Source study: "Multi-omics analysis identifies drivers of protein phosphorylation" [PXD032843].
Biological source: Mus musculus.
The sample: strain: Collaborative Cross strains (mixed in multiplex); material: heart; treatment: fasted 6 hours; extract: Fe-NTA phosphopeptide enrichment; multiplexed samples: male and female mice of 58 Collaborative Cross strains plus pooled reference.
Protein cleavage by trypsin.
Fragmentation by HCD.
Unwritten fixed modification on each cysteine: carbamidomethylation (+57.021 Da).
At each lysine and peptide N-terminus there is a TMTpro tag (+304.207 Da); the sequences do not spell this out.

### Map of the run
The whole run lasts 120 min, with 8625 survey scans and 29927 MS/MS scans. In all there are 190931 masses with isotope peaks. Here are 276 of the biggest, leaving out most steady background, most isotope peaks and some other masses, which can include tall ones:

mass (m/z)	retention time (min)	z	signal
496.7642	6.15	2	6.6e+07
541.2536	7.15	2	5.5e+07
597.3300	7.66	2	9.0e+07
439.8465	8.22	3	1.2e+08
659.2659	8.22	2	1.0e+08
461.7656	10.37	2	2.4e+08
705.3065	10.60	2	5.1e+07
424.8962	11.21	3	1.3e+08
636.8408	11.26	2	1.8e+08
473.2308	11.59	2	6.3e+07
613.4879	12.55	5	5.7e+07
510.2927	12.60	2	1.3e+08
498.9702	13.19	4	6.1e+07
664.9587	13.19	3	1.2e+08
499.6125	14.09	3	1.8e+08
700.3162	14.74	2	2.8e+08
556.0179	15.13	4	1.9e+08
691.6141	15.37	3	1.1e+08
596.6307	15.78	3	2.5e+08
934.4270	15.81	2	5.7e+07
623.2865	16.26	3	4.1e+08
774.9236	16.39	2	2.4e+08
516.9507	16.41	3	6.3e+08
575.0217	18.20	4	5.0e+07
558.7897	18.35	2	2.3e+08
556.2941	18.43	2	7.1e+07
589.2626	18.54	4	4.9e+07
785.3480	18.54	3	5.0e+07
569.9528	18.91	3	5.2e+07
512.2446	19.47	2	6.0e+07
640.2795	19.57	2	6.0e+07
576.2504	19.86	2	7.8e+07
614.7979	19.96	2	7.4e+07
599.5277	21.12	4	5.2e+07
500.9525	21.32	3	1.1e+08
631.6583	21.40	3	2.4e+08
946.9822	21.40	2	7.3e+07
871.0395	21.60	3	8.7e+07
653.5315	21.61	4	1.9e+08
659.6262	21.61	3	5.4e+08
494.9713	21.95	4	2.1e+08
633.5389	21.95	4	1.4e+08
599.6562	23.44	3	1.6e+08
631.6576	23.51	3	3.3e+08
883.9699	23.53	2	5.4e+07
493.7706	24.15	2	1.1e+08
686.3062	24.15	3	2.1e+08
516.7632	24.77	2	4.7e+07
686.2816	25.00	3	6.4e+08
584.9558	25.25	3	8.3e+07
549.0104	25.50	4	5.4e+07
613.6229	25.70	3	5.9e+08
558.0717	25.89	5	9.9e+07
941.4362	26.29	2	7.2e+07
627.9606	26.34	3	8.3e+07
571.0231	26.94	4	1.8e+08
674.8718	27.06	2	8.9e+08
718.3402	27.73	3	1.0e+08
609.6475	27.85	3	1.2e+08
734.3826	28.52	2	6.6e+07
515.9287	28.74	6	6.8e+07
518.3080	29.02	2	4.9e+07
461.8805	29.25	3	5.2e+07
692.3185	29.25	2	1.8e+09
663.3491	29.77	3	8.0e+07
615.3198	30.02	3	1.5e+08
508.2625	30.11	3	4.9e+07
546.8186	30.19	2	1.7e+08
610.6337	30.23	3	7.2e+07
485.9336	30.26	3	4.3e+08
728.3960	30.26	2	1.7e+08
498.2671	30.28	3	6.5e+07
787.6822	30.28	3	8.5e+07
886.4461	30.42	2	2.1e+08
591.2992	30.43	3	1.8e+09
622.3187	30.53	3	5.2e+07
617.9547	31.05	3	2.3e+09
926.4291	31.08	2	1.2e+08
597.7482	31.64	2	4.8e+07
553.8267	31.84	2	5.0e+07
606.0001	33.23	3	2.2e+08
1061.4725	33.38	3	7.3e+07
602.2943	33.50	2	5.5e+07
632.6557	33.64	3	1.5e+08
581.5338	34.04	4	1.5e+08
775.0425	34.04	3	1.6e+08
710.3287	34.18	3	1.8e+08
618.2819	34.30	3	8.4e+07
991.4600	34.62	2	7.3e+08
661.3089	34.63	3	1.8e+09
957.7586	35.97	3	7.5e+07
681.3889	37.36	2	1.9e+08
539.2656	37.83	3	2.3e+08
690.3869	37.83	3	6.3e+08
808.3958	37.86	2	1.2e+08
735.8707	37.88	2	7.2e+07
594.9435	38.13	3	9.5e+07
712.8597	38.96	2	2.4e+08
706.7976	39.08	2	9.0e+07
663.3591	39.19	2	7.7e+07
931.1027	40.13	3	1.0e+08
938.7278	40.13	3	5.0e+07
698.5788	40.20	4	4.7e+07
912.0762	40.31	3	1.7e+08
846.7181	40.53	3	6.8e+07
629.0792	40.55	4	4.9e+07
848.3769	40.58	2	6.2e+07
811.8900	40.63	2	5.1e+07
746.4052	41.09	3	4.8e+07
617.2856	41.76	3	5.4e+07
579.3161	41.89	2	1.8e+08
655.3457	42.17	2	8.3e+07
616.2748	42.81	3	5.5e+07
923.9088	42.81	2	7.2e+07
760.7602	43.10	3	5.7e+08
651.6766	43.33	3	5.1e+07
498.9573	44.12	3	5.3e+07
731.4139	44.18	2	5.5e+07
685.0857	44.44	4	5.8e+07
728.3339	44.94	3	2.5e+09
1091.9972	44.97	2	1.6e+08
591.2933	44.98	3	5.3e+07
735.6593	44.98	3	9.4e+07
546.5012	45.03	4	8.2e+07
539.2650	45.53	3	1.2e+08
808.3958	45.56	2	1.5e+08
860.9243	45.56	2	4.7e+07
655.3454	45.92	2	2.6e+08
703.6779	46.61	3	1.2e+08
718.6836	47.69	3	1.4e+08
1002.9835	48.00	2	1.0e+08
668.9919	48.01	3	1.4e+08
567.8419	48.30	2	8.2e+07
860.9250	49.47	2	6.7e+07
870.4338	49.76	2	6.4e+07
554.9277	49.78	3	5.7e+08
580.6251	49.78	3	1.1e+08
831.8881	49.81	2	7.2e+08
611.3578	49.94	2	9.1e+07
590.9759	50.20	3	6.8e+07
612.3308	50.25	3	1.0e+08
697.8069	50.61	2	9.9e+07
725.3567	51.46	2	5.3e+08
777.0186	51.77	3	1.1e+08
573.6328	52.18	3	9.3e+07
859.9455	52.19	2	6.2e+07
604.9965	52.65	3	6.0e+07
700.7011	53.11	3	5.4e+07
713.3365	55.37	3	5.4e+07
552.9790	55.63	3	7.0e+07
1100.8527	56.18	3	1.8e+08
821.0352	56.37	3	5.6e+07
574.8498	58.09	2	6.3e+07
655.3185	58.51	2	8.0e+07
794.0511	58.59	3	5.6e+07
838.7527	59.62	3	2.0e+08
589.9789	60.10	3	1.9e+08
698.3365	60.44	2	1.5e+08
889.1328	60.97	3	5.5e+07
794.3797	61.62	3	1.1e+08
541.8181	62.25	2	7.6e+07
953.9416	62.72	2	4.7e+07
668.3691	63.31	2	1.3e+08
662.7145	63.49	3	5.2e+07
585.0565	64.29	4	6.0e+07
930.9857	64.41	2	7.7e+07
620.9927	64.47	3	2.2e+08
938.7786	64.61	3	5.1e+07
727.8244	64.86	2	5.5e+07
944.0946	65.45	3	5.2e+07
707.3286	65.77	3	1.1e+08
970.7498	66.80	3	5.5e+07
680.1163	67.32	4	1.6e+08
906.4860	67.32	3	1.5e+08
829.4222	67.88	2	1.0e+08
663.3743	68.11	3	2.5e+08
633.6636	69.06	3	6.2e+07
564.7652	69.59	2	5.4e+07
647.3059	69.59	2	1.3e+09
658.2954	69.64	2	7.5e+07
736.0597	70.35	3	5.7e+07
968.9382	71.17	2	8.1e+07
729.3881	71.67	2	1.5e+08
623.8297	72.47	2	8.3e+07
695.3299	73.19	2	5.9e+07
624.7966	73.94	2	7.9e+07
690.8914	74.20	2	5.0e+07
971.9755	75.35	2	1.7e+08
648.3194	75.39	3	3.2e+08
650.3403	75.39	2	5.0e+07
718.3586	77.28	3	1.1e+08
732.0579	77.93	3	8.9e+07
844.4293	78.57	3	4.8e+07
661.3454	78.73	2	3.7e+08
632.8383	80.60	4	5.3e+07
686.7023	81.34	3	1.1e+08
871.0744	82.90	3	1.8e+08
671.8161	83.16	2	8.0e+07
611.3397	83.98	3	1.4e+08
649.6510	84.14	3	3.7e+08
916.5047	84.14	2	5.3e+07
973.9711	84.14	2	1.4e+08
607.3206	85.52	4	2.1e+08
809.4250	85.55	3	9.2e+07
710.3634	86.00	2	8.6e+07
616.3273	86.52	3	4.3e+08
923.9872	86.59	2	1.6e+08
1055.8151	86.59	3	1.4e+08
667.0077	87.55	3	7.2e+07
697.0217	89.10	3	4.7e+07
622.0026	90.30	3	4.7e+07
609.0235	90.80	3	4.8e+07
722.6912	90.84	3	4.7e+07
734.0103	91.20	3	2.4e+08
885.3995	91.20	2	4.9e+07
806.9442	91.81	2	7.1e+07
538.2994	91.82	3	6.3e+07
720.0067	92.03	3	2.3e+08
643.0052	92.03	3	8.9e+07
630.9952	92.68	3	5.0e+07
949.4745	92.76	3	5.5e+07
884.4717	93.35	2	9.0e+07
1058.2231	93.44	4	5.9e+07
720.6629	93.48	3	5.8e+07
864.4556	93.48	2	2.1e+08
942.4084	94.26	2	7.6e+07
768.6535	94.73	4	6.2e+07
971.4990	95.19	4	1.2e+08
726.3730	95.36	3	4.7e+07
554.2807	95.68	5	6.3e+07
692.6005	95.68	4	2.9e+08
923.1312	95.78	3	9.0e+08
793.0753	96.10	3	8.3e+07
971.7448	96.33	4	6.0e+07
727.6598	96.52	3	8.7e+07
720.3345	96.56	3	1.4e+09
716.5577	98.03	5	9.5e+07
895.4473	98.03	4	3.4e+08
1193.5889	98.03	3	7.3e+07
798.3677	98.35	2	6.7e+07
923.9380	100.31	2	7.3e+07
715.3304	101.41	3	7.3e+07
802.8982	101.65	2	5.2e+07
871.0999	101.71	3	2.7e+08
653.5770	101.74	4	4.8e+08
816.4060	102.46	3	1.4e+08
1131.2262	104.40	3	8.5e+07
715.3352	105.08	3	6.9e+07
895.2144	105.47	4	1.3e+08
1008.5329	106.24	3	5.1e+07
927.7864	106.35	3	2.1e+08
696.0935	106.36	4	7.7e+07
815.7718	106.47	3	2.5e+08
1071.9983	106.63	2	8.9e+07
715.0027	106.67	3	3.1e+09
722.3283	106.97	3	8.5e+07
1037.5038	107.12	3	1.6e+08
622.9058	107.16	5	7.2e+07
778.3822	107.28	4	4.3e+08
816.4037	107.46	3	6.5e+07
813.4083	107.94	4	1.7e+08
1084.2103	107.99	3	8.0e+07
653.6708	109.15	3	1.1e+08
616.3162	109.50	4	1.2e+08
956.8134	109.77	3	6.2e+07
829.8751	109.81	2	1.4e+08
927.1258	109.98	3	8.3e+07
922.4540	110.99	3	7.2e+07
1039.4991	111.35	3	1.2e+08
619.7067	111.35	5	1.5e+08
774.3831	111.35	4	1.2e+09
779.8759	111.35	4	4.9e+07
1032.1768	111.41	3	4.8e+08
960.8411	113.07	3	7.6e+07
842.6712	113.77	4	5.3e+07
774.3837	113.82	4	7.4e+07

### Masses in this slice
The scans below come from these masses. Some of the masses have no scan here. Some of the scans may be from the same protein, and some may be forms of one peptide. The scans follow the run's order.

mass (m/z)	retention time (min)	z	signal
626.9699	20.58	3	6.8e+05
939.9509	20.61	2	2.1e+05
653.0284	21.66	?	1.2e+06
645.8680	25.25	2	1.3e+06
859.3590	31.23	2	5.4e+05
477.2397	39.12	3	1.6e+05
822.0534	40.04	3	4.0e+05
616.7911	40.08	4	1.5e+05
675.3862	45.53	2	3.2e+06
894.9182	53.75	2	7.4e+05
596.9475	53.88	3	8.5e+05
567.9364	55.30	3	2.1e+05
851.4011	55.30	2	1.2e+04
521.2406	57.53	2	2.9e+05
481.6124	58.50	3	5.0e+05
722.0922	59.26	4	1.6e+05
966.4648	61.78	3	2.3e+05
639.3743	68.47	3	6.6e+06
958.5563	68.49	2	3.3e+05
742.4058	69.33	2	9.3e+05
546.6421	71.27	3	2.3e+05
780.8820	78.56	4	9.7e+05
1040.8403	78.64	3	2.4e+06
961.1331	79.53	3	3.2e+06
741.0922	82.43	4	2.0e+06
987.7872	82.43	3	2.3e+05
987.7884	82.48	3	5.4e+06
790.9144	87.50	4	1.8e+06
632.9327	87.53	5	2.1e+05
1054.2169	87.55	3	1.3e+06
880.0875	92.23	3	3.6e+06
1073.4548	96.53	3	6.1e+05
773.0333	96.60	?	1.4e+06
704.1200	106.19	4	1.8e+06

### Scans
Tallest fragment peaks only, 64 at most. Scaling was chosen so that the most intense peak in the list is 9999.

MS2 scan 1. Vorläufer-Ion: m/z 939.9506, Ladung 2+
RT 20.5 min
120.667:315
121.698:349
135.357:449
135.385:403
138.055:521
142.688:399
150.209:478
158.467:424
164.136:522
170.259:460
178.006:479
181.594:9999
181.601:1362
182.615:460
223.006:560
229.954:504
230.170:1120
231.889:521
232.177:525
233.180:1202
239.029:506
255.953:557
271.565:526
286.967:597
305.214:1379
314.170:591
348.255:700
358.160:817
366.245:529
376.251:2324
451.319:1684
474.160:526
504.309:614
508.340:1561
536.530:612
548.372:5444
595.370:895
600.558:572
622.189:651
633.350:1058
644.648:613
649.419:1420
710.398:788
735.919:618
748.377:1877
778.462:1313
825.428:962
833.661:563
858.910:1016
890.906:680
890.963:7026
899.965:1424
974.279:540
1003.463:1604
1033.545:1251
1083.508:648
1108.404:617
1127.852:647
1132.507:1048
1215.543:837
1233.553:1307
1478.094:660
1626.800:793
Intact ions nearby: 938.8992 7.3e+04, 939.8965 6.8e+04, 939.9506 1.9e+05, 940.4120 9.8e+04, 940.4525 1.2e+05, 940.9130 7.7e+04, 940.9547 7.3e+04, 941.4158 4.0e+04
Peak identities: 451.319 = y1, 548.372 = y2, 649.419 = y3, 778.462 = y4, 376.251 = b1, 504.309 = b2, 633.350 = b3, 748.377 = b4, 1033.545 = y7-H3PO4, 1003.463 = b7-H3PO4, 1132.507 = b8-H3PO4, 1233.553 = b9-H3PO4, 348.255 = a1, 890.963 = precursor-H3PO4^2, 305.214 = tag ion
Ranked matches: {"AQEDAS(ph)DETPK": "99%"}
Protein: Sushi domain containing 5 (Susd5, G3UW60)

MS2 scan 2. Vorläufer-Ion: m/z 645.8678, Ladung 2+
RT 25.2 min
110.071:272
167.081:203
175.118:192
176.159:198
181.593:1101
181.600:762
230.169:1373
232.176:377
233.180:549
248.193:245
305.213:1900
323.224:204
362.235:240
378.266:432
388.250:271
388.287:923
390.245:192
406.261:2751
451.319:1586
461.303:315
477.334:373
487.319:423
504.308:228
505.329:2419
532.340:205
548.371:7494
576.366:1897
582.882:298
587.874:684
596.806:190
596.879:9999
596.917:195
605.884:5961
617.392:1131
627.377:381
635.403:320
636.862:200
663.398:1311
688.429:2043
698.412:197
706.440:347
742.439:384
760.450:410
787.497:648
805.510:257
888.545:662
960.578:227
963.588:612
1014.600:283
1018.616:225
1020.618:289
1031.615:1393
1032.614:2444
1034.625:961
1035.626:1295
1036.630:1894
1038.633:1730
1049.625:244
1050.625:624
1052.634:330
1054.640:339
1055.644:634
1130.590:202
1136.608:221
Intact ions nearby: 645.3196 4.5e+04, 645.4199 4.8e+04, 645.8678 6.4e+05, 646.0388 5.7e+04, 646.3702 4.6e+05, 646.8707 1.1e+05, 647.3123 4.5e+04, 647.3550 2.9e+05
Peak identities: none made
Ranked matches: unidentified

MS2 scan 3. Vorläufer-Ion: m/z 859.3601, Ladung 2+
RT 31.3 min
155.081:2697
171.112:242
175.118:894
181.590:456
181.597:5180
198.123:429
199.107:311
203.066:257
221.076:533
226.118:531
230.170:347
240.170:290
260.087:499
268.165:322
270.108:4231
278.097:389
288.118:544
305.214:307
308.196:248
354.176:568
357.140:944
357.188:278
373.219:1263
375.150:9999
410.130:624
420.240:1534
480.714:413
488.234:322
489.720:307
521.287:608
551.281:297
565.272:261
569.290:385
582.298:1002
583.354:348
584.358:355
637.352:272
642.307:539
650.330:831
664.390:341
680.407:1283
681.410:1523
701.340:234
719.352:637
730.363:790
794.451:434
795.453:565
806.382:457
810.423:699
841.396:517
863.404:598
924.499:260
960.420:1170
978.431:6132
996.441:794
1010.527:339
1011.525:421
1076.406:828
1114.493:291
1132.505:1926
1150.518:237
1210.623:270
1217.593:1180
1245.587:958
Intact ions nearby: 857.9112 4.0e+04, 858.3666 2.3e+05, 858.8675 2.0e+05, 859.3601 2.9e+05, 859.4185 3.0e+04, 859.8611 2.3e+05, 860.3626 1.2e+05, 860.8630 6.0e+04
Peak identities: 221.076 = y2, 278.097 = y3, 375.150 = y4, 488.234 = y5, 642.307 = y7, 420.240 = b1, 521.287 = b2, 650.330 = b3, 1076.406 = b7, 203.066 = y2-H2O, 260.087 = y3-H2O, 357.140 = y4-H2O, 719.352 = b4-H3PO4, 806.382 = b5-H3PO4, 863.404 = b6-H3PO4, 978.431 = b7-H3PO4, 1132.505 = b9-H3PO4, 1245.587 = b10-H3PO4, 155.081 = int(PG), 171.112 = int(GL), 268.165 = int(PGL), 270.108 = int(GDP), 305.214 = tag ion
Ranked matches: {"DTES(ph)SGDPGLPGDS": "70%", "DTESS(ph)GDPGLPGDS": "30%"}
The peaks do not settle the modification site.
Protein: Isoform 2 of Butyrophilin-like protein 10 (Btnl10, Q9JK39-2)

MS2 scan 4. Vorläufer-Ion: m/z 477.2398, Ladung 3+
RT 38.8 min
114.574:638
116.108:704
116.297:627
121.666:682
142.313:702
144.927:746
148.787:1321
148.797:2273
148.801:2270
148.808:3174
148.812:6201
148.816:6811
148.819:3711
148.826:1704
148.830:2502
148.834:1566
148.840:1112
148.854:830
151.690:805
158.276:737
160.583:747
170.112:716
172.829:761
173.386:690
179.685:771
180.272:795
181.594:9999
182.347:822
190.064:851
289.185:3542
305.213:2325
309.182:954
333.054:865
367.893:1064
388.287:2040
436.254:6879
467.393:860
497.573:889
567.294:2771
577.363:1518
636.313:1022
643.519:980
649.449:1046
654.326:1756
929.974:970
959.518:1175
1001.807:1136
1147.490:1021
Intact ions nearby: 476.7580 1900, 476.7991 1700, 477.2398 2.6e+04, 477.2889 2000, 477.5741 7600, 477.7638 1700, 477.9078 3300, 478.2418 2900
Peak identities: 436.254 = b1, 567.294 = b2, 654.326 = b3, 577.363 = y3-H3PO4, 289.185 = y3-H3PO4^2, 636.313 = b3-H2O, 305.213 = tag ion
Ranked matches: {"MMSTGS(ph)K": "80%"}
Protein: Carboxypeptidase D (Cpd, O89001), if the peptide is right

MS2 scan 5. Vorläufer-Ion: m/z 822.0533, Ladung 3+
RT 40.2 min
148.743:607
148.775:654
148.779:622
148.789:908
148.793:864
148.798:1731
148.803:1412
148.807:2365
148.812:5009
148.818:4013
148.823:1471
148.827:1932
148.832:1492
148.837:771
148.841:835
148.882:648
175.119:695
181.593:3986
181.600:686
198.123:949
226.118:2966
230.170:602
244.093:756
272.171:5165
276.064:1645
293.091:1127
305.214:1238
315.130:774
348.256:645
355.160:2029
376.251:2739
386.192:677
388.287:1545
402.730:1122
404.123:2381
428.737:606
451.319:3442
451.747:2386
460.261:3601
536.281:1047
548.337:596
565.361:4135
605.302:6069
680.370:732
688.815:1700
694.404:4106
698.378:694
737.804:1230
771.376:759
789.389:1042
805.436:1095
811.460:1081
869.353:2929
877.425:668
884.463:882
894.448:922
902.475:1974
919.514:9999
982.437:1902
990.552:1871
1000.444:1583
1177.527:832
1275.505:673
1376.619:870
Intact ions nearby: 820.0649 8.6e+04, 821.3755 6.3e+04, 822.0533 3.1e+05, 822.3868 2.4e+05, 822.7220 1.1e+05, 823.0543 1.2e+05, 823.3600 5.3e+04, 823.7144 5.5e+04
Peak identities: 451.319 = y1, 565.361 = y2, 694.404 = y3, 919.514 = y5, 460.261 = y5^2, 990.552 = y6, 376.251 = b1, 536.281 = b2, 1000.444 = b6, 1275.505 = b8, 548.337 = y2-NH3, 805.436 = y4-NH3, 402.730 = y4-H2O^2, 451.747 = y5-NH3^2, 605.302 = b3-H3PO4, 869.353 = b5-H2O, 902.475 = b6-H3PO4, 982.437 = b6-H2O, 1177.527 = b8-H3PO4, 1376.619 = b10-H3PO4, 348.256 = a1, 198.123 = int(PQ-CO), 226.118 = int(PQ), 244.093 = int(DQ), 276.064 = int(CD), 315.130 = int(DQA), 355.160 = int(PQE), 404.123 = int(CDQ), 305.214 = tag ion
Ranked matches: {"ACS(ph)PSLCDQAAPQENK": "99%"}
Protein: A kinase anchor protein 11 (Akap11, E9Q777)

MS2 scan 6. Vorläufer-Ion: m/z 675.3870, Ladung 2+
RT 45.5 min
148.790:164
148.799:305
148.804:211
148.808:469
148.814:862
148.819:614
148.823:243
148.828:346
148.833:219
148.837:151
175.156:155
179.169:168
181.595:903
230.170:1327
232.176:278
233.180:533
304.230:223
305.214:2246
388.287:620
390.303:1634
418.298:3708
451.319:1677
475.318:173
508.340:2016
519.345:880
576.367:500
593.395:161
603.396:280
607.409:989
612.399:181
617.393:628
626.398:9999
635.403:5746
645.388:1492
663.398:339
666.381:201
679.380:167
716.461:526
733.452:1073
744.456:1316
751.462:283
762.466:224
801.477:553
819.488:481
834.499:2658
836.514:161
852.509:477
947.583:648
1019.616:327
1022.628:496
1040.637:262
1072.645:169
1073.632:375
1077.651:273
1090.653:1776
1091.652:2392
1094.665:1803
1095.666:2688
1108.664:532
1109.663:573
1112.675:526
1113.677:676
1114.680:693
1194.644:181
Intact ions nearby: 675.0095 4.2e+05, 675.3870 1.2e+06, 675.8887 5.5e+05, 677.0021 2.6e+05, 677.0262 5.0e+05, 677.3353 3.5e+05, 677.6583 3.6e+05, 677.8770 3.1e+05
Peak identities: 451.319 = y1, 508.340 = y2, 607.409 = y3, 418.298 = b1, 519.345 = b2, 576.367 = b3, 733.452 = y5-H3PO4, 834.499 = y6-H3PO4, 645.388 = b4-H3PO4, 744.456 = b5-H3PO4, 801.477 = b6-H3PO4, 390.303 = a1, 626.398 = precursor-H3PO4^2, 666.381 = precursor-H2O^2, 305.214 = tag ion
Ranked matches: {"ITGS(ph)VGK": "99%"}
Protein: Intermembrane lipid transfer protein VPS13C (Vps13c, Q8BX70)

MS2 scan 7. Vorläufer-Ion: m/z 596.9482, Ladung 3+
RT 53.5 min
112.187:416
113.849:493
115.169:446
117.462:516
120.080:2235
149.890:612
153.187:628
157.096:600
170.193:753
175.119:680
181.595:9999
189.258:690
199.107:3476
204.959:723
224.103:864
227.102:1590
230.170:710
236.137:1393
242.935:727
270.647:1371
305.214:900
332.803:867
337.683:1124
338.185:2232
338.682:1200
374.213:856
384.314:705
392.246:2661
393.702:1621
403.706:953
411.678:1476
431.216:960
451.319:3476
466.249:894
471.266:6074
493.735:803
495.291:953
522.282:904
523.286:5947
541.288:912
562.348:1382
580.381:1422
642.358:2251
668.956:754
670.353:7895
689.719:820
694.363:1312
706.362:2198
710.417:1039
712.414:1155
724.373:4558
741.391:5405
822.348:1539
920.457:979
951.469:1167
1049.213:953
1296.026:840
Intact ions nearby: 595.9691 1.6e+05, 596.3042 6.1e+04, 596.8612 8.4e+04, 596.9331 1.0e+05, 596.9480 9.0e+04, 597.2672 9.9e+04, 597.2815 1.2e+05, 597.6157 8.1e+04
Peak identities: 175.119 = y1, 374.213 = y4, 471.266 = y5, 236.137 = y5^2, 822.348 = y8, 411.678 = y8^2, 392.246 = b1, 523.286 = b2, 670.353 = b3, 741.391 = b4, 270.647 = y6-H3PO4^2, 724.373 = y8-H3PO4, 495.291 = a2, 642.358 = a3, 199.107 = int(PE-CO), 227.102 = int(PE), 120.080 = immonium F, 305.214 = tag ion
Ranked matches: {"SMFAPEPSS(ph)PGAAR": "95%"}
Protein: GTP-binding protein 1 (Gtpbp1, O08582)

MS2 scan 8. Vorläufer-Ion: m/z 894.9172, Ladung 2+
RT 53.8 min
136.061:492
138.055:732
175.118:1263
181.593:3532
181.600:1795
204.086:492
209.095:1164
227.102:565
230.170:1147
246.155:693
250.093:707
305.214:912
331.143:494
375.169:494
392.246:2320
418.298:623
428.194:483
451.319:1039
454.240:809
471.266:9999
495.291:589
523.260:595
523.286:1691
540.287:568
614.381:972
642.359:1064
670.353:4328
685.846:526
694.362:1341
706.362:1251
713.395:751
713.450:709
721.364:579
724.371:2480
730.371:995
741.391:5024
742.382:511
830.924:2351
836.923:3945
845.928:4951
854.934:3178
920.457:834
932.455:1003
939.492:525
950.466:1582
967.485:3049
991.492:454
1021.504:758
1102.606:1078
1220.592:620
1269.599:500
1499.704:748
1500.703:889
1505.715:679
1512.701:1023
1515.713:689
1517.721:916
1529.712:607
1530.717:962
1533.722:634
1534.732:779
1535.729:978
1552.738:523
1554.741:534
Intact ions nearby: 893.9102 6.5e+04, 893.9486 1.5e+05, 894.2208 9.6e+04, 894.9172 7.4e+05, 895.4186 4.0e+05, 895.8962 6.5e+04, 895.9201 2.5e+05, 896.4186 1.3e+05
Same neutral mass as scan 7, at another charge and at about the same time. The peaks in common include that scan's b1, b2, b3, b4, y1 and y5.
Peak identities: 175.118 = y1, 246.155 = y2, 471.266 = y5, 392.246 = b1, 523.286 = b2, 670.353 = b3, 741.391 = b4, 967.485 = b6, 454.240 = y5-NH3, 540.287 = y6-H3PO4, 724.371 = y8-H3PO4, 950.466 = y10-H3PO4, 1021.504 = y11-H3PO4, 1220.592 = b9-H3PO4, 495.291 = a2, 642.359 = a3, 713.395 = a4, 939.492 = a6, 845.928 = precursor-H3PO4^2, 227.102 = int(PE), 305.214 = tag ion
Ranked matches: {"SMFAPEPSS(ph)PGAAR": "95%"}
Protein: GTP-binding protein 1 (Gtpbp1, O08582)

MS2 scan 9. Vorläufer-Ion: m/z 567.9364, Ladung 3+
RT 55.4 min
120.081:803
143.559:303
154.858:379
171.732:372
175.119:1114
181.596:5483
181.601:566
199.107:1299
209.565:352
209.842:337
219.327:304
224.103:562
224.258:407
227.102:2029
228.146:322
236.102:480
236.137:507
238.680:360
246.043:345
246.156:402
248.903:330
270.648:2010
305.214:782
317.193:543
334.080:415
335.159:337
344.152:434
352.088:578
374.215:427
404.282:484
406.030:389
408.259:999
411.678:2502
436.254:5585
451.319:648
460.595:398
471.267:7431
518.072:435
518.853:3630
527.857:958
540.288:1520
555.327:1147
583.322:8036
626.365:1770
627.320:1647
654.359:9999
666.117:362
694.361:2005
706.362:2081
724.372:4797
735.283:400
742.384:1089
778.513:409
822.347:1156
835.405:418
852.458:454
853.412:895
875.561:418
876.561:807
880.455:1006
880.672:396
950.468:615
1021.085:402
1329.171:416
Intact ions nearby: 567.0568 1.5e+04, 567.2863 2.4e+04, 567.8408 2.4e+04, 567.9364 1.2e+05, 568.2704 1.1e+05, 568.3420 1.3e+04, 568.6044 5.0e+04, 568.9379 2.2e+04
Relative to scan 8, the neutral mass is about 87.03 Da lighter. The peaks in common include scan 8's y1, y2 and y5. Shifted by that mass: scan 8's b2 to 436.254 (b1 here), b3 to 583.322 (b2 here), b4 to 654.359 (b3 here), b6 to 880.455 (b5 here).
Peak identities: 175.119 = y1, 246.156 = y2, 317.193 = y3, 374.215 = y4, 471.267 = y5, 236.137 = y5^2, 822.347 = y8, 411.678 = y8^2, 436.254 = b1, 583.322 = b2, 654.359 = b3, 880.455 = b5, 228.146 = y2-H2O, 540.288 = y6-H3PO4, 270.648 = y6-H3PO4^2, 627.320 = y7-H3PO4, 724.372 = y8-H3PO4, 853.412 = y9-H3PO4, 950.468 = y10-H3PO4, 408.259 = a1, 555.327 = a2, 626.365 = a3, 852.458 = a5, 199.107 = int(PE-CO), 227.102 = int(PE), 334.080 = int(PSS(ph)-H2O), 352.088 = int(PSS(ph)), 120.081 = immonium F, 305.214 = tag ion
Ranked matches: {"MFAPEPSS(ph)PGAAR": "99%"}
Protein: GTP-binding protein 1 (Gtpbp1, O08582)

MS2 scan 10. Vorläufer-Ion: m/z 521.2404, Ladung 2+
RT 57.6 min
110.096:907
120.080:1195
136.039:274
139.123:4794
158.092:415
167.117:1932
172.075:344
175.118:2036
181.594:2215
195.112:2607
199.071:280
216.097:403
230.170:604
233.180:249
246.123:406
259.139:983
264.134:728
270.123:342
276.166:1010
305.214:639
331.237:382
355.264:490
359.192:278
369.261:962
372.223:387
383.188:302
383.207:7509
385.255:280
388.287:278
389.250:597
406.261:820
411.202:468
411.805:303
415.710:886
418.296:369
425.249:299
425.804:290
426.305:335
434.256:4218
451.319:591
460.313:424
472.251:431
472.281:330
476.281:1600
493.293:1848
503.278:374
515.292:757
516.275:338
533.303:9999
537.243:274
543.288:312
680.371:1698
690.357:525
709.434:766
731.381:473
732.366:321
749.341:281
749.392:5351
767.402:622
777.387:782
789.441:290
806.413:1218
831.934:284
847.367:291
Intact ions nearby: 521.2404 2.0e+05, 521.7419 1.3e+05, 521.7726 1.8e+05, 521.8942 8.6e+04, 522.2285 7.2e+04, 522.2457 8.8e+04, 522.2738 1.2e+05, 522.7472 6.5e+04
Peak identities: none made
Ranked matches: no confident match

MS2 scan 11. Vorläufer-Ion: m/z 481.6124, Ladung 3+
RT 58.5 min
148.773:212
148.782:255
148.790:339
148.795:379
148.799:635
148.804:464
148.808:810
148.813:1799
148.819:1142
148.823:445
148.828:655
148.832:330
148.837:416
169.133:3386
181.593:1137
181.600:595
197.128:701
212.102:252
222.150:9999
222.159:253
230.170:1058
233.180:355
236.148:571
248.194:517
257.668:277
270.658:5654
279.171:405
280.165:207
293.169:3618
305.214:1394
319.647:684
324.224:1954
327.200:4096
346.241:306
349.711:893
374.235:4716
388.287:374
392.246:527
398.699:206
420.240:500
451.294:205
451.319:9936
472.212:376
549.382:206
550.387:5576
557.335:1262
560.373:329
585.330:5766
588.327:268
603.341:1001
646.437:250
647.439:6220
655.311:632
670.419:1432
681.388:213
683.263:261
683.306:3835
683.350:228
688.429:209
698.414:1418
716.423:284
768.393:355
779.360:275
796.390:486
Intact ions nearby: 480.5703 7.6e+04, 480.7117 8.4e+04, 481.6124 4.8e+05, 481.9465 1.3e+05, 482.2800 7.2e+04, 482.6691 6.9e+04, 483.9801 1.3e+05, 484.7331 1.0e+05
Peak identities: 451.319 = y1, 550.387 = y2, 647.439 = y3, 324.224 = y3^2, 472.212 = b1, 683.306 = b3, 796.390 = b4, 585.330 = b3-H3PO4, 698.414 = b4-H3PO4, 779.360 = b4-NH3, 655.311 = a3, 768.393 = a4, 305.214 = tag ion
Ranked matches: {"S(ph)PNLPVK": "85%"}
Protein: Terminal uridylyltransferase 4 (Tut4, B2RX14)

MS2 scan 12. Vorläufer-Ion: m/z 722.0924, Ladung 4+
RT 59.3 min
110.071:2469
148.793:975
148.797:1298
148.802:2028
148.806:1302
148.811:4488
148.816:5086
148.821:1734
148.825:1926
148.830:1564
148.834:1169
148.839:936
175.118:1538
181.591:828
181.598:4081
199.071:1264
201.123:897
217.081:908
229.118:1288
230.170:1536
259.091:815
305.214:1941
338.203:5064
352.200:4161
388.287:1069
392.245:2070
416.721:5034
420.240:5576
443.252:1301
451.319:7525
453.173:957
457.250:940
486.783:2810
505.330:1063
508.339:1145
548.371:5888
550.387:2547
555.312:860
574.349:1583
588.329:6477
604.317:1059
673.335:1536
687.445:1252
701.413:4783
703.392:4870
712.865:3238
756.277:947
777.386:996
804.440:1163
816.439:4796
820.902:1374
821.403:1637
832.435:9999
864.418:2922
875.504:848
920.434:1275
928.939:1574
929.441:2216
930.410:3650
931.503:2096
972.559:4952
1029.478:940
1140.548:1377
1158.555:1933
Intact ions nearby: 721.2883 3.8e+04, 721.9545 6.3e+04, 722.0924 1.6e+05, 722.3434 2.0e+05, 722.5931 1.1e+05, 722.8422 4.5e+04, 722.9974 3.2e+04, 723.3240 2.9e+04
Peak identities: 451.319 = y1, 550.387 = y2, 687.445 = y3, 875.504 = y5, 972.559 = y6, 486.783 = y6^2, 555.312 = y7^2, 712.865 = y10^2, 777.386 = y11^2, 820.902 = y12^2, 864.418 = y13^2, 928.939 = y14^2, 392.245 = b1, 505.330 = b2, 930.410 = b5, 1029.478 = b6, 920.434 = y14-NH3^2, 574.349 = b3-H3PO4, 703.392 = b4-H3PO4, 832.435 = b5-H3PO4, 931.503 = b6-H3PO4, 453.173 = int(GEEH), 110.071 = immonium H, 305.214 = tag ion, 821.403 = y12^2 isotope, 929.441 = y14^2 isotope
Ranked matches: {"SLS(ph)EEVESSEGEEHPGMHVK": "99%"}
Protein: A kinase anchor protein 11 (Akap11, E9Q777)

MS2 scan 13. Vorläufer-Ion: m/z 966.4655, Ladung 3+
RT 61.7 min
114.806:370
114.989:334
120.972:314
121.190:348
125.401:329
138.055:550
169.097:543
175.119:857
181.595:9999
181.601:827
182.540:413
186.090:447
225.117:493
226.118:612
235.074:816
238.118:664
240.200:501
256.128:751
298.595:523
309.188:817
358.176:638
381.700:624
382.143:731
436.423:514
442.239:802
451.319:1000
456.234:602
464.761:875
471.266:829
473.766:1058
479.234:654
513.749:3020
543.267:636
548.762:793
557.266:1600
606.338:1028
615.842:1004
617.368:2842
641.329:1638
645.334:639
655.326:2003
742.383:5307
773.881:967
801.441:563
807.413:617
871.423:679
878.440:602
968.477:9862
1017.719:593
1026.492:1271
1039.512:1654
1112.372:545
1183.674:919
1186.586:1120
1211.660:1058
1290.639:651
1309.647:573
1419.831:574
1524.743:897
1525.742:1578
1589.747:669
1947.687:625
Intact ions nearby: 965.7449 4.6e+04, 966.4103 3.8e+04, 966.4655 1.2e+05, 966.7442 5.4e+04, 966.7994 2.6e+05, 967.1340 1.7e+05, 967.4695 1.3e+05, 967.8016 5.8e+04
Peak identities: 175.119 = y1, 471.266 = y5, 645.334 = y7, 742.383 = y8, 871.423 = y9, 968.477 = y10, 1039.512 = y11, 1186.586 = y12, 358.176 = b3^2, 456.234 = b5^2, 1026.492 = b6, 513.749 = b6^2, 557.266 = b7^2, 1309.647 = b9, 655.326 = b9^2, 1524.743 = y16-CH4SO, 617.368 = b3-H3PO4, 309.188 = b3-H3PO4^2, 464.761 = b6-H3PO4^2, 1211.660 = b9-H3PO4, 606.338 = b9-H3PO4^2, 773.881 = b12-H2O^2, 807.413 = b13-H3PO4^2, 169.097 = int(PA), 226.118 = int(PGA), 235.074 = int(SM(ox)), 238.118 = int(PAS-H2O), 256.128 = int(PAS), 382.143 = int(SM(ox)F), 1525.742 = y16-CH4SO isotope
Ranked matches: {"SRS(ph)PVDSPVPASM(ox)FAPEPSSPGAAR": "85%", "S(ph)RSPVDSPVPASM(ox)FAPEPSSPGAAR": "10%"}
The peaks do not settle the modification site.
Protein: GTP-binding protein 1 (Gtpbp1, O08582)

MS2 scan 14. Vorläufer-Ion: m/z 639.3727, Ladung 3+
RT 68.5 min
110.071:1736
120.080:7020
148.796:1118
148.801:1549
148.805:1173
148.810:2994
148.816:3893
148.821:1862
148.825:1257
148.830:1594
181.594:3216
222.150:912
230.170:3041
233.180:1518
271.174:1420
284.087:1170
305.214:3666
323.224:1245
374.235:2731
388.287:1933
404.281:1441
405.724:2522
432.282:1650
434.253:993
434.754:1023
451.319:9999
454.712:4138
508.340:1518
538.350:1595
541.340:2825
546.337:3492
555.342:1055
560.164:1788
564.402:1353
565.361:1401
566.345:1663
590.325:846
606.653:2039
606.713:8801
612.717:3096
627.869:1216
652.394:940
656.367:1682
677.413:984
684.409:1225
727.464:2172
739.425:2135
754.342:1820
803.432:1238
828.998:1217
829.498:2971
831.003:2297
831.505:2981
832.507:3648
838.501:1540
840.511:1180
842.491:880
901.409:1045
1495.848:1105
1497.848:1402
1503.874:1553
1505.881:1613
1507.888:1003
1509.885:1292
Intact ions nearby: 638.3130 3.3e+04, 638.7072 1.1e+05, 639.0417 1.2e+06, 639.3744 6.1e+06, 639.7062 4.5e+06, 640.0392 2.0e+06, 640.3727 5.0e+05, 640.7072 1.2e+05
Peak identities: 451.319 = y1, 564.402 = y2, 727.464 = y3, 842.491 = y4, 432.282 = b3-H3PO4^2, 546.337 = b5-H3PO4^2, 627.869 = b6-H3PO4^2, 684.409 = b7-H3PO4^2, 606.713 = precursor-H3PO4^3, 305.214 = tag ion
Ranked matches: {"KGS(ph)LDYLK": "90%"}
Protein: Leucine zipper protein 1 (Luzp1, Q8R4U7)

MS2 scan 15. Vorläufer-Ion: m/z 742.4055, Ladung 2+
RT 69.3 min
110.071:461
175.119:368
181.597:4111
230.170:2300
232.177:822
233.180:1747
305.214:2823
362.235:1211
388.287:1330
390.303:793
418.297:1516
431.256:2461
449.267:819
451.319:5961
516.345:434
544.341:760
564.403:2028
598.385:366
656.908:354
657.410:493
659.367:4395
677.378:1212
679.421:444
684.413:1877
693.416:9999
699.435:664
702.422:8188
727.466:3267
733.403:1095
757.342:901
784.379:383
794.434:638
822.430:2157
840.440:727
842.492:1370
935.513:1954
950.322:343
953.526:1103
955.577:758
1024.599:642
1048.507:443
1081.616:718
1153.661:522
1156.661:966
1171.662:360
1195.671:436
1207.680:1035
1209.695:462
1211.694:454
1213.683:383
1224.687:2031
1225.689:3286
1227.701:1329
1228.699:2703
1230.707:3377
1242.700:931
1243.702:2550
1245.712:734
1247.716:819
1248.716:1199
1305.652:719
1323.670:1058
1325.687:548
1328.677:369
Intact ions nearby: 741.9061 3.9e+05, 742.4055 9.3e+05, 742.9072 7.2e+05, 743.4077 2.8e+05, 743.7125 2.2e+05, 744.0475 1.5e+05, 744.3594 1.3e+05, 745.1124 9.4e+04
Against scan 14, this peptide measures about 432.30 Da lighter. Shared peaks include that scan's y1, y2, y3 and y4.
Peak identities: 451.319 = y1, 564.403 = y2, 727.466 = y3, 842.492 = y4, 955.577 = y5, 362.235 = b1, 757.342 = b4, 1024.599 = y6-H3PO4, 431.256 = b2-H3PO4, 544.341 = b3-H3PO4, 659.367 = b4-H3PO4, 822.430 = b5-H3PO4, 935.513 = b6-H3PO4, 693.416 = precursor-H3PO4^2, 733.403 = precursor-H2O^2, 305.214 = tag ion
Ranked matches: {"GS(ph)LDYLK": "99%"}
Protein: Leucine zipper protein 1 (Luzp1, Q8R4U7)

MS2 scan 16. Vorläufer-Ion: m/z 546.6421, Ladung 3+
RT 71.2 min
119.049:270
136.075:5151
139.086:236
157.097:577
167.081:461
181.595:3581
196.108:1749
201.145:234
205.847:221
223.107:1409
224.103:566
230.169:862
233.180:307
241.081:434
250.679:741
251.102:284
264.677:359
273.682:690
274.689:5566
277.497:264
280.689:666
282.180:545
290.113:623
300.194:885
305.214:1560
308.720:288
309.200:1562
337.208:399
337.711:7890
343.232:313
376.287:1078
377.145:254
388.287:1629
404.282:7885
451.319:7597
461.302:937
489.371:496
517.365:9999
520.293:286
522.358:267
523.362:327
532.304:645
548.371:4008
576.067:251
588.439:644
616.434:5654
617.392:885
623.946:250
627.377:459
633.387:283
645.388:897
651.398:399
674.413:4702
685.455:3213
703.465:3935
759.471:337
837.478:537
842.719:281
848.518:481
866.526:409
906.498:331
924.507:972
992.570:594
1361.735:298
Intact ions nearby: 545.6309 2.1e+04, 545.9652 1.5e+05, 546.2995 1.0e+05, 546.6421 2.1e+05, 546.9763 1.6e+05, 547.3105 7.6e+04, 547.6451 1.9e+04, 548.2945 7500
Peak identities: 451.319 = y1, 548.371 = y2, 274.689 = y2^2, 404.282 = b1, 517.365 = b2, 616.434 = b3, 703.465 = b4, 866.526 = b5, 617.392 = y3-H3PO4, 309.200 = y3-H3PO4^2, 674.413 = y4-H3PO4, 337.711 = y4-H3PO4^2, 837.478 = y5-H3PO4, 924.507 = y6-H3PO4, 685.455 = b4-H2O, 848.518 = b5-H2O, 992.570 = b7-H3PO4, 376.287 = a1, 489.371 = a2, 588.439 = a3, 223.107 = int(SY-CO), 251.102 = int(SY), 136.075 = immonium Y, 305.214 = tag ion
Ranked matches: {"VLVSYGS(ph)PK": "99%"}
Protein: A kinase anchor protein 11 (Akap11, E9Q777)

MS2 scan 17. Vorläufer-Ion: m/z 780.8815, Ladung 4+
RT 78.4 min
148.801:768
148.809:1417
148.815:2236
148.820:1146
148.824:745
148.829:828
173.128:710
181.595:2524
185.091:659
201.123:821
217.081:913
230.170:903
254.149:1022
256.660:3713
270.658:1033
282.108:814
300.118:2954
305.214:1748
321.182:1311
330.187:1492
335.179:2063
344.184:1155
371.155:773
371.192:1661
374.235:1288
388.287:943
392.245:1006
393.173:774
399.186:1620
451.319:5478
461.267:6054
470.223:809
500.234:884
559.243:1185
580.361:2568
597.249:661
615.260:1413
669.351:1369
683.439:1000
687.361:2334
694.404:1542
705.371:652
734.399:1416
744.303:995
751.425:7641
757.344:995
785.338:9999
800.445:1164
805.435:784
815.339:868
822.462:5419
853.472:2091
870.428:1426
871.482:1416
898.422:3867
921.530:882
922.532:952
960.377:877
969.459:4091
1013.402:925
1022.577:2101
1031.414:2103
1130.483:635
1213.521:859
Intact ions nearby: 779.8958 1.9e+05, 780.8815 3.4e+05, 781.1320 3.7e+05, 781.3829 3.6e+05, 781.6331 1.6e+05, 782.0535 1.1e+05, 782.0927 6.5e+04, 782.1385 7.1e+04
Peak identities: 451.319 = y1, 580.361 = y2, 694.404 = y3, 751.425 = y4, 822.462 = y5, 921.530 = y6, 461.267 = y6^2, 1022.577 = y7, 392.245 = b1, 559.243 = b2, 785.338 = b4, 898.422 = b5, 969.459 = b6, 734.399 = y4-NH3, 805.435 = y5-NH3, 687.361 = b4-H3PO4, 800.445 = b5-H3PO4, 871.482 = b6-H3PO4, 757.344 = a4, 870.428 = a5, 173.128 = int(VT-CO), 185.091 = int(PS), 201.123 = int(VT), 217.081 = int(TD), 282.108 = int(PSD-H2O), 300.118 = int(PSD), 371.155 = int(APSD), 399.186 = int(PSDV), 500.234 = int(PSDVT), 615.260 = int(PSDVTD), 305.214 = tag ion, 922.532 = y6 isotope
Ranked matches: {"SS(ph)PEIAPSDVTDESEAVTVAGNEK": "95%"}
Protein: Epidermal growth factor receptor substrate 15 (Eps15, P42567)

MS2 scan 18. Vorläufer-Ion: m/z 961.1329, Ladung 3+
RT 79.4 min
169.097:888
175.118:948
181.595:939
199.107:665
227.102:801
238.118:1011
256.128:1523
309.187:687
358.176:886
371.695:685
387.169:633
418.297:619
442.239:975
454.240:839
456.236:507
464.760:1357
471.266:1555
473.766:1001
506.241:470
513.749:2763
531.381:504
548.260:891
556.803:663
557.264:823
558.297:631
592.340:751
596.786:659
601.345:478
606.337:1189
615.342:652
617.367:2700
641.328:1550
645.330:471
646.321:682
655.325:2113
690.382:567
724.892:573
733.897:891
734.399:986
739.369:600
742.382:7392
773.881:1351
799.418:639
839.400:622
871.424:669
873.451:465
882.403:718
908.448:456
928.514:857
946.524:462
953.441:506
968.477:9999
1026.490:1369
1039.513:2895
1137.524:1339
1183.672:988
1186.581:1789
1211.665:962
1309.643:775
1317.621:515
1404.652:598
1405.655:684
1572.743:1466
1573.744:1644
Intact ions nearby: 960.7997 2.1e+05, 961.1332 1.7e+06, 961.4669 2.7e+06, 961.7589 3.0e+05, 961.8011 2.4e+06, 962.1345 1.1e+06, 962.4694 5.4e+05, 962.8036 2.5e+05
Against scan 13, this peptide measures about 16.00 Da lighter. Recurring here: that scan's y1, y5, y7, y8, y9, y10, y11 and y12.
Peak identities: 175.118 = y1, 471.266 = y5, 558.297 = y6, 645.330 = y7, 742.382 = y8, 371.695 = y8^2, 871.424 = y9, 968.477 = y10, 1039.513 = y11, 1186.581 = y12, 1317.621 = y13, 1404.652 = y14, 1572.743 = y16, 358.176 = b3^2, 456.236 = b5^2, 1026.490 = b6, 513.749 = b6^2, 557.264 = b7^2, 1309.643 = b9, 655.325 = b9^2, 739.369 = b11^2, 454.240 = y5-NH3, 617.367 = b3-H3PO4, 309.187 = b3-H3PO4^2, 928.514 = b6-H3PO4, 464.760 = b6-H3PO4^2, 548.260 = b7-H2O^2, 556.803 = b8-H3PO4^2, 596.786 = b8-H2O^2, 1211.665 = b9-H3PO4, 606.337 = b9-H3PO4^2, 646.321 = b9-H2O^2, 690.382 = b11-H3PO4^2, 733.897 = b12-H3PO4^2, 773.881 = b12-H2O^2, 799.418 = b13-H3PO4^2, 839.400 = b13-H2O^2, 169.097 = int(PA), 199.107 = int(PE-CO), 227.102 = int(PE), 238.118 = int(PAS-H2O), 256.128 = int(PAS), 387.169 = int(PASM), 734.399 = b12-H3PO4^2 isotope, 1405.655 = y14 isotope, 1573.744 = y16 isotope
Ranked matches: {"SRS(ph)PVDSPVPASMFAPEPSSPGAAR": "80%", "S(ph)RSPVDSPVPASMFAPEPSSPGAAR": "15%"}
The peaks do not settle the modification site.
Protein: GTP-binding protein 1 (Gtpbp1, O08582)

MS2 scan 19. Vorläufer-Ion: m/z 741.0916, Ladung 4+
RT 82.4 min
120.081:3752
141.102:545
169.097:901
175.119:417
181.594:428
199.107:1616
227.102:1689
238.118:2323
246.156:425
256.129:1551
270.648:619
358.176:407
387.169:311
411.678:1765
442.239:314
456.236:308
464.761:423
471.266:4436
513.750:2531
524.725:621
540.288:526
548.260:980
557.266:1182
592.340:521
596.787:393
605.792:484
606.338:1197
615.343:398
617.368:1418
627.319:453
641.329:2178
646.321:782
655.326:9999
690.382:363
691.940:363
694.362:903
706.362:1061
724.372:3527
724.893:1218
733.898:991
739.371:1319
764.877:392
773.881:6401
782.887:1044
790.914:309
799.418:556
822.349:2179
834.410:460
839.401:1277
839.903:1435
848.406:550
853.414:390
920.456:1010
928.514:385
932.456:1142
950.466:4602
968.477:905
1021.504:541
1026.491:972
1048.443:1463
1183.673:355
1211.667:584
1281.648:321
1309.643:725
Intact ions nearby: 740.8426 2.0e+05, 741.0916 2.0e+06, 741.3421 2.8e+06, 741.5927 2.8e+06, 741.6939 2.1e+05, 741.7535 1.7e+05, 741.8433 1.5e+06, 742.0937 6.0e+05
Compared with scan 13, the neutral mass is about 63.96 Da heavier. Shared peaks include scan 13's b5^2, b6, b6^2, b7^2, b9, b9^2, y1 and y5.
Peak identities: 175.119 = y1, 246.156 = y2, 471.266 = y5, 822.349 = y8, 411.678 = y8^2, 1048.443 = y10, 524.725 = y10^2, 358.176 = b3^2, 456.236 = b5^2, 1026.491 = b6, 513.750 = b6^2, 557.266 = b7^2, 605.792 = b8^2, 1309.643 = b9, 655.326 = b9^2, 739.371 = b11^2, 782.887 = b12^2, 848.406 = b13^2, 540.288 = y6-H3PO4, 270.648 = y6-H3PO4^2, 627.319 = y7-H3PO4, 724.372 = y8-H3PO4, 853.414 = y9-H3PO4, 950.466 = y10-H3PO4, 1021.504 = y11-H3PO4, 617.368 = b3-H3PO4, 928.514 = b6-H3PO4, 464.761 = b6-H3PO4^2, 548.260 = b7-H2O^2, 596.787 = b8-H2O^2, 1211.667 = b9-H3PO4, 606.338 = b9-H3PO4^2, 646.321 = b9-H2O^2, 690.382 = b11-H3PO4^2, 733.898 = b12-H3PO4^2, 773.881 = b12-H2O^2, 799.418 = b13-H3PO4^2, 839.401 = b13-H2O^2, 1281.648 = a9, 141.102 = int(PA-CO), 169.097 = int(PA), 199.107 = int(PE-CO), 227.102 = int(PE), 238.118 = int(PAS-H2O), 256.129 = int(PAS), 387.169 = int(PASM), 120.081 = immonium F, 839.903 = b13-H2O^2 isotope
Ranked matches: {"SRS(ph)PVDSPVPASMFAPEPSS(ph)PGAAR": "90%", "S(ph)RSPVDSPVPASMFAPEPSS(ph)PGAAR": "10%"}
The peaks do not settle the modification site.
Protein: GTP-binding protein 1 (Gtpbp1, O08582)

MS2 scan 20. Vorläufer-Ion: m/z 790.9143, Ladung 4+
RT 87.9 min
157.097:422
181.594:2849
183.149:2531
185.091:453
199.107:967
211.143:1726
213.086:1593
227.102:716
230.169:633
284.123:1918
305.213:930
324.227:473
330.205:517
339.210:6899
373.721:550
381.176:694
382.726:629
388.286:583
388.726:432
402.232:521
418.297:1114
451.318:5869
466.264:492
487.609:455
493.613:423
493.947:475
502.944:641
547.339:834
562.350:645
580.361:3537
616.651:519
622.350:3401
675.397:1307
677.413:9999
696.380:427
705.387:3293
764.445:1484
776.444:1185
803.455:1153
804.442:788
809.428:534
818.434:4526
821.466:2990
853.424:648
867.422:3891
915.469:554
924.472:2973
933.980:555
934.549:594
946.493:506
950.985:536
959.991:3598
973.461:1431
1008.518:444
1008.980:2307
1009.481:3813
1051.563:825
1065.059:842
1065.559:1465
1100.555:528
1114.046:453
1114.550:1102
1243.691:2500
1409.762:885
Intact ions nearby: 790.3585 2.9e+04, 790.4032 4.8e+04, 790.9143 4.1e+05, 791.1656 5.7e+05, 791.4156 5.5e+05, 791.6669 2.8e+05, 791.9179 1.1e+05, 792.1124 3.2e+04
Peak identities: 451.318 = y1, 580.361 = y2, 677.413 = y3, 339.210 = y3^2, 764.445 = y4, 382.726 = y4^2, 821.466 = y5, 934.549 = y6, 418.297 = b1, 547.339 = b2, 675.397 = b3, 776.444 = b4, 1243.691 = b8, 622.350 = b8^2, 867.422 = b12^2, 973.461 = b14^2, 1008.980 = b15^2, 1114.046 = b17^2, 562.350 = y2-H2O, 330.205 = y3-H2O^2, 373.721 = y4-H2O^2, 803.455 = y5-H2O, 804.442 = y5-NH3, 402.232 = y5-H2O^2, 1409.762 = b10-H3PO4, 705.387 = b10-H3PO4^2, 818.434 = b12-H3PO4^2, 924.472 = b14-H3PO4^2, 959.991 = b15-H3PO4^2, 1008.518 = b16-H3PO4^2, 1065.059 = b17-H3PO4^2, 157.097 = int(SP-CO), 183.149 = int(PL-CO), 185.091 = int(SP), 199.107 = int(TP), 211.143 = int(PL), 213.086 = int(DP), 227.102 = int(PE), 284.123 = int(PDA), 324.227 = int(PLL), 381.176 = int(PDAP), 305.213 = tag ion, 1009.481 = b15^2 isotope, 1065.559 = b17-H3PO4^2 isotope, 1114.550 = b17^2 isotope
Ranked matches: {"LEQTPVRDPS(ph)PEPDAPLLGSPEK": "99%"}
Protein: Protein CASC3 (Casc3, Q8K3W3)

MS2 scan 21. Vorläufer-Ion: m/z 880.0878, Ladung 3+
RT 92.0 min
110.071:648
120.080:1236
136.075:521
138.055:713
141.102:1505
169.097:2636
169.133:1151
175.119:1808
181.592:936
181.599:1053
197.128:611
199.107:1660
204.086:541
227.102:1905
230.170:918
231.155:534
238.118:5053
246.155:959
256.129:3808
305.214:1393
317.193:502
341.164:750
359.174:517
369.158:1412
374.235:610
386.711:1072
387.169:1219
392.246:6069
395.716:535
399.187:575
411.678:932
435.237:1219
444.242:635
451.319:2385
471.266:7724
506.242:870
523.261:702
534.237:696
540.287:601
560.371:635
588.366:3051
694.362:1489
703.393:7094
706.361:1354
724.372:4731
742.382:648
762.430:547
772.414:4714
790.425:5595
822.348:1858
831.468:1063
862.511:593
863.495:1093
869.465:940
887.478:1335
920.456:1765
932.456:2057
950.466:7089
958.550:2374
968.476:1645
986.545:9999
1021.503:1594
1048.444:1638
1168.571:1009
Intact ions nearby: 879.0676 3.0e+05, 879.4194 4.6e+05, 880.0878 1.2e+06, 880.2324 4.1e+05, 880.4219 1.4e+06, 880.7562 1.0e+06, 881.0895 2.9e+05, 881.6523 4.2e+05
Relative to scan 19, the neutral mass is about 323.10 Da lighter. Recurring here: that scan's y1, y2, y5, y8, y8^2 and y10. Shifted by that mass: scan 19's b6 to 703.393 (b4 here), b9 to 986.545 (b7 here).
Peak identities: 175.119 = y1, 246.155 = y2, 317.193 = y3, 471.266 = y5, 822.348 = y8, 411.678 = y8^2, 1048.444 = y10, 392.246 = b1, 588.366 = b3, 703.393 = b4, 790.425 = b5, 887.478 = b6, 986.545 = b7, 540.287 = y6-H3PO4, 724.372 = y8-H3PO4, 950.466 = y10-H3PO4, 1021.503 = y11-H3PO4, 1168.571 = y12-H3PO4, 772.414 = b5-H2O, 869.465 = b6-H2O, 560.371 = a3, 762.430 = a5, 958.550 = a7, 141.102 = int(PA-CO), 169.097 = int(PA), 169.133 = int(PV-CO), 197.128 = int(PV), 199.107 = int(PE-CO), 227.102 = int(PE), 238.118 = int(PAS-H2O), 256.129 = int(PAS), 387.169 = int(PASM), 399.187 = int(PVDS), 534.237 = int(PASMF), 120.080 = immonium F, 305.214 = tag ion
Ranked matches: {"SPVDSPVPASMFAPEPSS(ph)PGAAR": "95%"}
Protein: GTP-binding protein 1 (Gtpbp1, O08582)

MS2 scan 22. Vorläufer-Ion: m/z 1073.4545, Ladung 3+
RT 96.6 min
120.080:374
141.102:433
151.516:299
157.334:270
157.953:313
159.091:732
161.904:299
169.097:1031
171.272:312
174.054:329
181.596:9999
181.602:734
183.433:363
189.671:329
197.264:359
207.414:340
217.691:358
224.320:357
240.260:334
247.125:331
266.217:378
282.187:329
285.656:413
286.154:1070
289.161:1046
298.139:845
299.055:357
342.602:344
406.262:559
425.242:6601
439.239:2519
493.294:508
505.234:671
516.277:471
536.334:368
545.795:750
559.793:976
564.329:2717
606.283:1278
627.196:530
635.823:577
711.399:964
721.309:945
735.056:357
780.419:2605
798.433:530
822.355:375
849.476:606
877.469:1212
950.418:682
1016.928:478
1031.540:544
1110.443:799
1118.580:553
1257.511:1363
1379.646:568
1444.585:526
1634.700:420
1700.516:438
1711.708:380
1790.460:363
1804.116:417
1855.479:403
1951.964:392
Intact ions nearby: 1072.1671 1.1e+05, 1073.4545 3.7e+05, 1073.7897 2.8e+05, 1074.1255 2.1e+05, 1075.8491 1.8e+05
Peak identities: 289.161 = y2, 505.234 = y4, 606.283 = y5, 721.309 = y6, 822.355 = y7, 950.418 = y8, 1110.443 = y9, 1257.511 = y10, 406.262 = b1, 493.294 = b2, 564.329 = b3, 711.399 = b4, 780.419 = b5-H3PO4, 877.469 = b6-H3PO4, 1031.540 = b8-H3PO4, 1118.580 = b9-H3PO4, 1379.646 = b11-H3PO4, 536.334 = a3, 298.139 = int(PAE), 120.080 = immonium F, 159.091 = immonium W
Ranked matches: {"TSAFS(ph)PPGSCTPAEWFCQTDTSENR picked at isotope +1": "98%"}
Protein: A kinase anchor protein 11 (Akap11, E9Q777)

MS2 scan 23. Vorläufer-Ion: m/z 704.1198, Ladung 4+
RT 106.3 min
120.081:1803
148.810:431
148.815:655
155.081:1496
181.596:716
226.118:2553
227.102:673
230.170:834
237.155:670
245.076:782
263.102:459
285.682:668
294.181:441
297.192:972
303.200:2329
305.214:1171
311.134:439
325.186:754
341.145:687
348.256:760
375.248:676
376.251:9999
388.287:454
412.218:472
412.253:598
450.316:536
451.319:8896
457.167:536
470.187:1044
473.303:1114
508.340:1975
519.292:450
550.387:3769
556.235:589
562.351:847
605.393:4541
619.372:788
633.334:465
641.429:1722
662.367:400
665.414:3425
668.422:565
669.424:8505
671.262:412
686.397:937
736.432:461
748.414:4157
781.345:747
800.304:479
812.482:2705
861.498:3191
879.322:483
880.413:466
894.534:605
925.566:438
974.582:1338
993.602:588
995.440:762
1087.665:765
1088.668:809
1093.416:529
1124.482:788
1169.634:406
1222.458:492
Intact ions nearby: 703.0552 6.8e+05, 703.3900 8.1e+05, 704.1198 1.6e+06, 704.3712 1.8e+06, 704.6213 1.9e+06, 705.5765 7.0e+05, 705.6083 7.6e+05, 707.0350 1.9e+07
Peak identities: 451.319 = y1, 508.340 = y2, 605.393 = y3, 303.200 = y3^2, 736.432 = y4, 562.351 = b3, 619.372 = b4, 748.414 = b5, 861.498 = b6, 974.582 = b7, 1087.665 = b8, 341.145 = int(PEN), 470.187 = int(PENE), 305.214 = tag ion, 1088.668 = b8 isotope
Ranked matches: {"SGLGELILPENEPGSS(ph)IMPGK": "50%", "SGLGELILPENEPGS(ph)SIMPGK": "50%"}
The peaks do not settle the modification site.
Protein: Fumarate hydratase, mitochondrial (Fh, P97807)

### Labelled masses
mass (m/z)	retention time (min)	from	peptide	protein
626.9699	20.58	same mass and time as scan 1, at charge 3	AQEDAS(ph)DETPK	Susd5
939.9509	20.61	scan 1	AQEDAS(ph)DETPK	Susd5
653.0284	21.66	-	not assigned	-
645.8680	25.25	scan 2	not assigned	-
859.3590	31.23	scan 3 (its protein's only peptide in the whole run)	DTES(ph)SGDPGLPGDS (site uncertain)	Btnl10 (rests on one peptide)
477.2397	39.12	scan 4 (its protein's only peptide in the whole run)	MMSTGS(ph)K (uncertain)	Cpd, if the peptide is right (rests on one peptide)
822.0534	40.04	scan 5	ACS(ph)PSLCDQAAPQENK	Akap11
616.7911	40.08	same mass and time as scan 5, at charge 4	ACS(ph)PSLCDQAAPQENK	Akap11
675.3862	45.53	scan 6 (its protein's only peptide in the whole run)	ITGS(ph)VGK	Vps13c (rests on one peptide)
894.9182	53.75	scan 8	SMFAPEPSS(ph)PGAAR	Gtpbp1
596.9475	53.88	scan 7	SMFAPEPSS(ph)PGAAR	Gtpbp1
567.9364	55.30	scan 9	MFAPEPSS(ph)PGAAR	Gtpbp1
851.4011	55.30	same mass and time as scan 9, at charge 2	MFAPEPSS(ph)PGAAR	Gtpbp1
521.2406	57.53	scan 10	not assigned	-
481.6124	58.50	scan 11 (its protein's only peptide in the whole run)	S(ph)PNLPVK	Tut4 (rests on one peptide)
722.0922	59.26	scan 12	SLS(ph)EEVESSEGEEHPGMHVK	Akap11
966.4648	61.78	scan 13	SRS(ph)PVDSPVPASM(ox)FAPEPSSPGAAR (site uncertain)	Gtpbp1
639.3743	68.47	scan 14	KGS(ph)LDYLK	Luzp1
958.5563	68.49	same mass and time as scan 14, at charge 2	KGS(ph)LDYLK	Luzp1
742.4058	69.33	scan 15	GS(ph)LDYLK	Luzp1
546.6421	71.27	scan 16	VLVSYGS(ph)PK	Akap11
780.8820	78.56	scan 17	SS(ph)PEIAPSDVTDESEAVTVAGNEK	Eps15
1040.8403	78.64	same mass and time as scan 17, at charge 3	SS(ph)PEIAPSDVTDESEAVTVAGNEK	Eps15
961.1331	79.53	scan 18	SRS(ph)PVDSPVPASMFAPEPSSPGAAR (site uncertain)	Gtpbp1
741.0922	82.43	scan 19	SRS(ph)PVDSPVPASMFAPEPSS(ph)PGAAR (site uncertain)	Gtpbp1
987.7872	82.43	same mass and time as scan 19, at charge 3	SRS(ph)PVDSPVPASMFAPEPSS(ph)PGAAR (site uncertain)	Gtpbp1
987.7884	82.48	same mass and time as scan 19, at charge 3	SRS(ph)PVDSPVPASMFAPEPSS(ph)PGAAR (site uncertain)	Gtpbp1
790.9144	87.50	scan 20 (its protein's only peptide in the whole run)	LEQTPVRDPS(ph)PEPDAPLLGSPEK	Casc3 (rests on one peptide)
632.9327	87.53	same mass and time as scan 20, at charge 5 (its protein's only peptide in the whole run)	LEQTPVRDPS(ph)PEPDAPLLGSPEK	Casc3 (rests on one peptide)
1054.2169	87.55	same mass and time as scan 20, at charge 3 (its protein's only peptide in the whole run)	LEQTPVRDPS(ph)PEPDAPLLGSPEK	Casc3 (rests on one peptide)
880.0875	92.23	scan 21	SPVDSPVPASMFAPEPSS(ph)PGAAR	Gtpbp1
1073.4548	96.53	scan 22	TSAFS(ph)PPGSCTPAEWFCQTDTSENR picked at isotope +1	Akap11
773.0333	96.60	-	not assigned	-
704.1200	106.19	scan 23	SGLGELILPENEPGSS(ph)IMPGK (site uncertain)	Fh

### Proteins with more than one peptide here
- Scans 5, 12, 16 and 22: 4 peptides of A kinase anchor protein 11 (Akap11, E9Q777). These scans cover residues 238-246, 452-476, 908-923 and 1161-1180 of its 1894 residues.
- Scans 7, 8, 9, 13, 18, 19 and 21: 4 peptides of GTP-binding protein 1 (Gtpbp1, O08582). These scans cover residues 6-30 of its 668 residues.
- Scans 14 and 15: 2 peptides of Leucine zipper protein 1 (Luzp1, Q8R4U7). These scans cover residues 259-266 of its 1068 residues.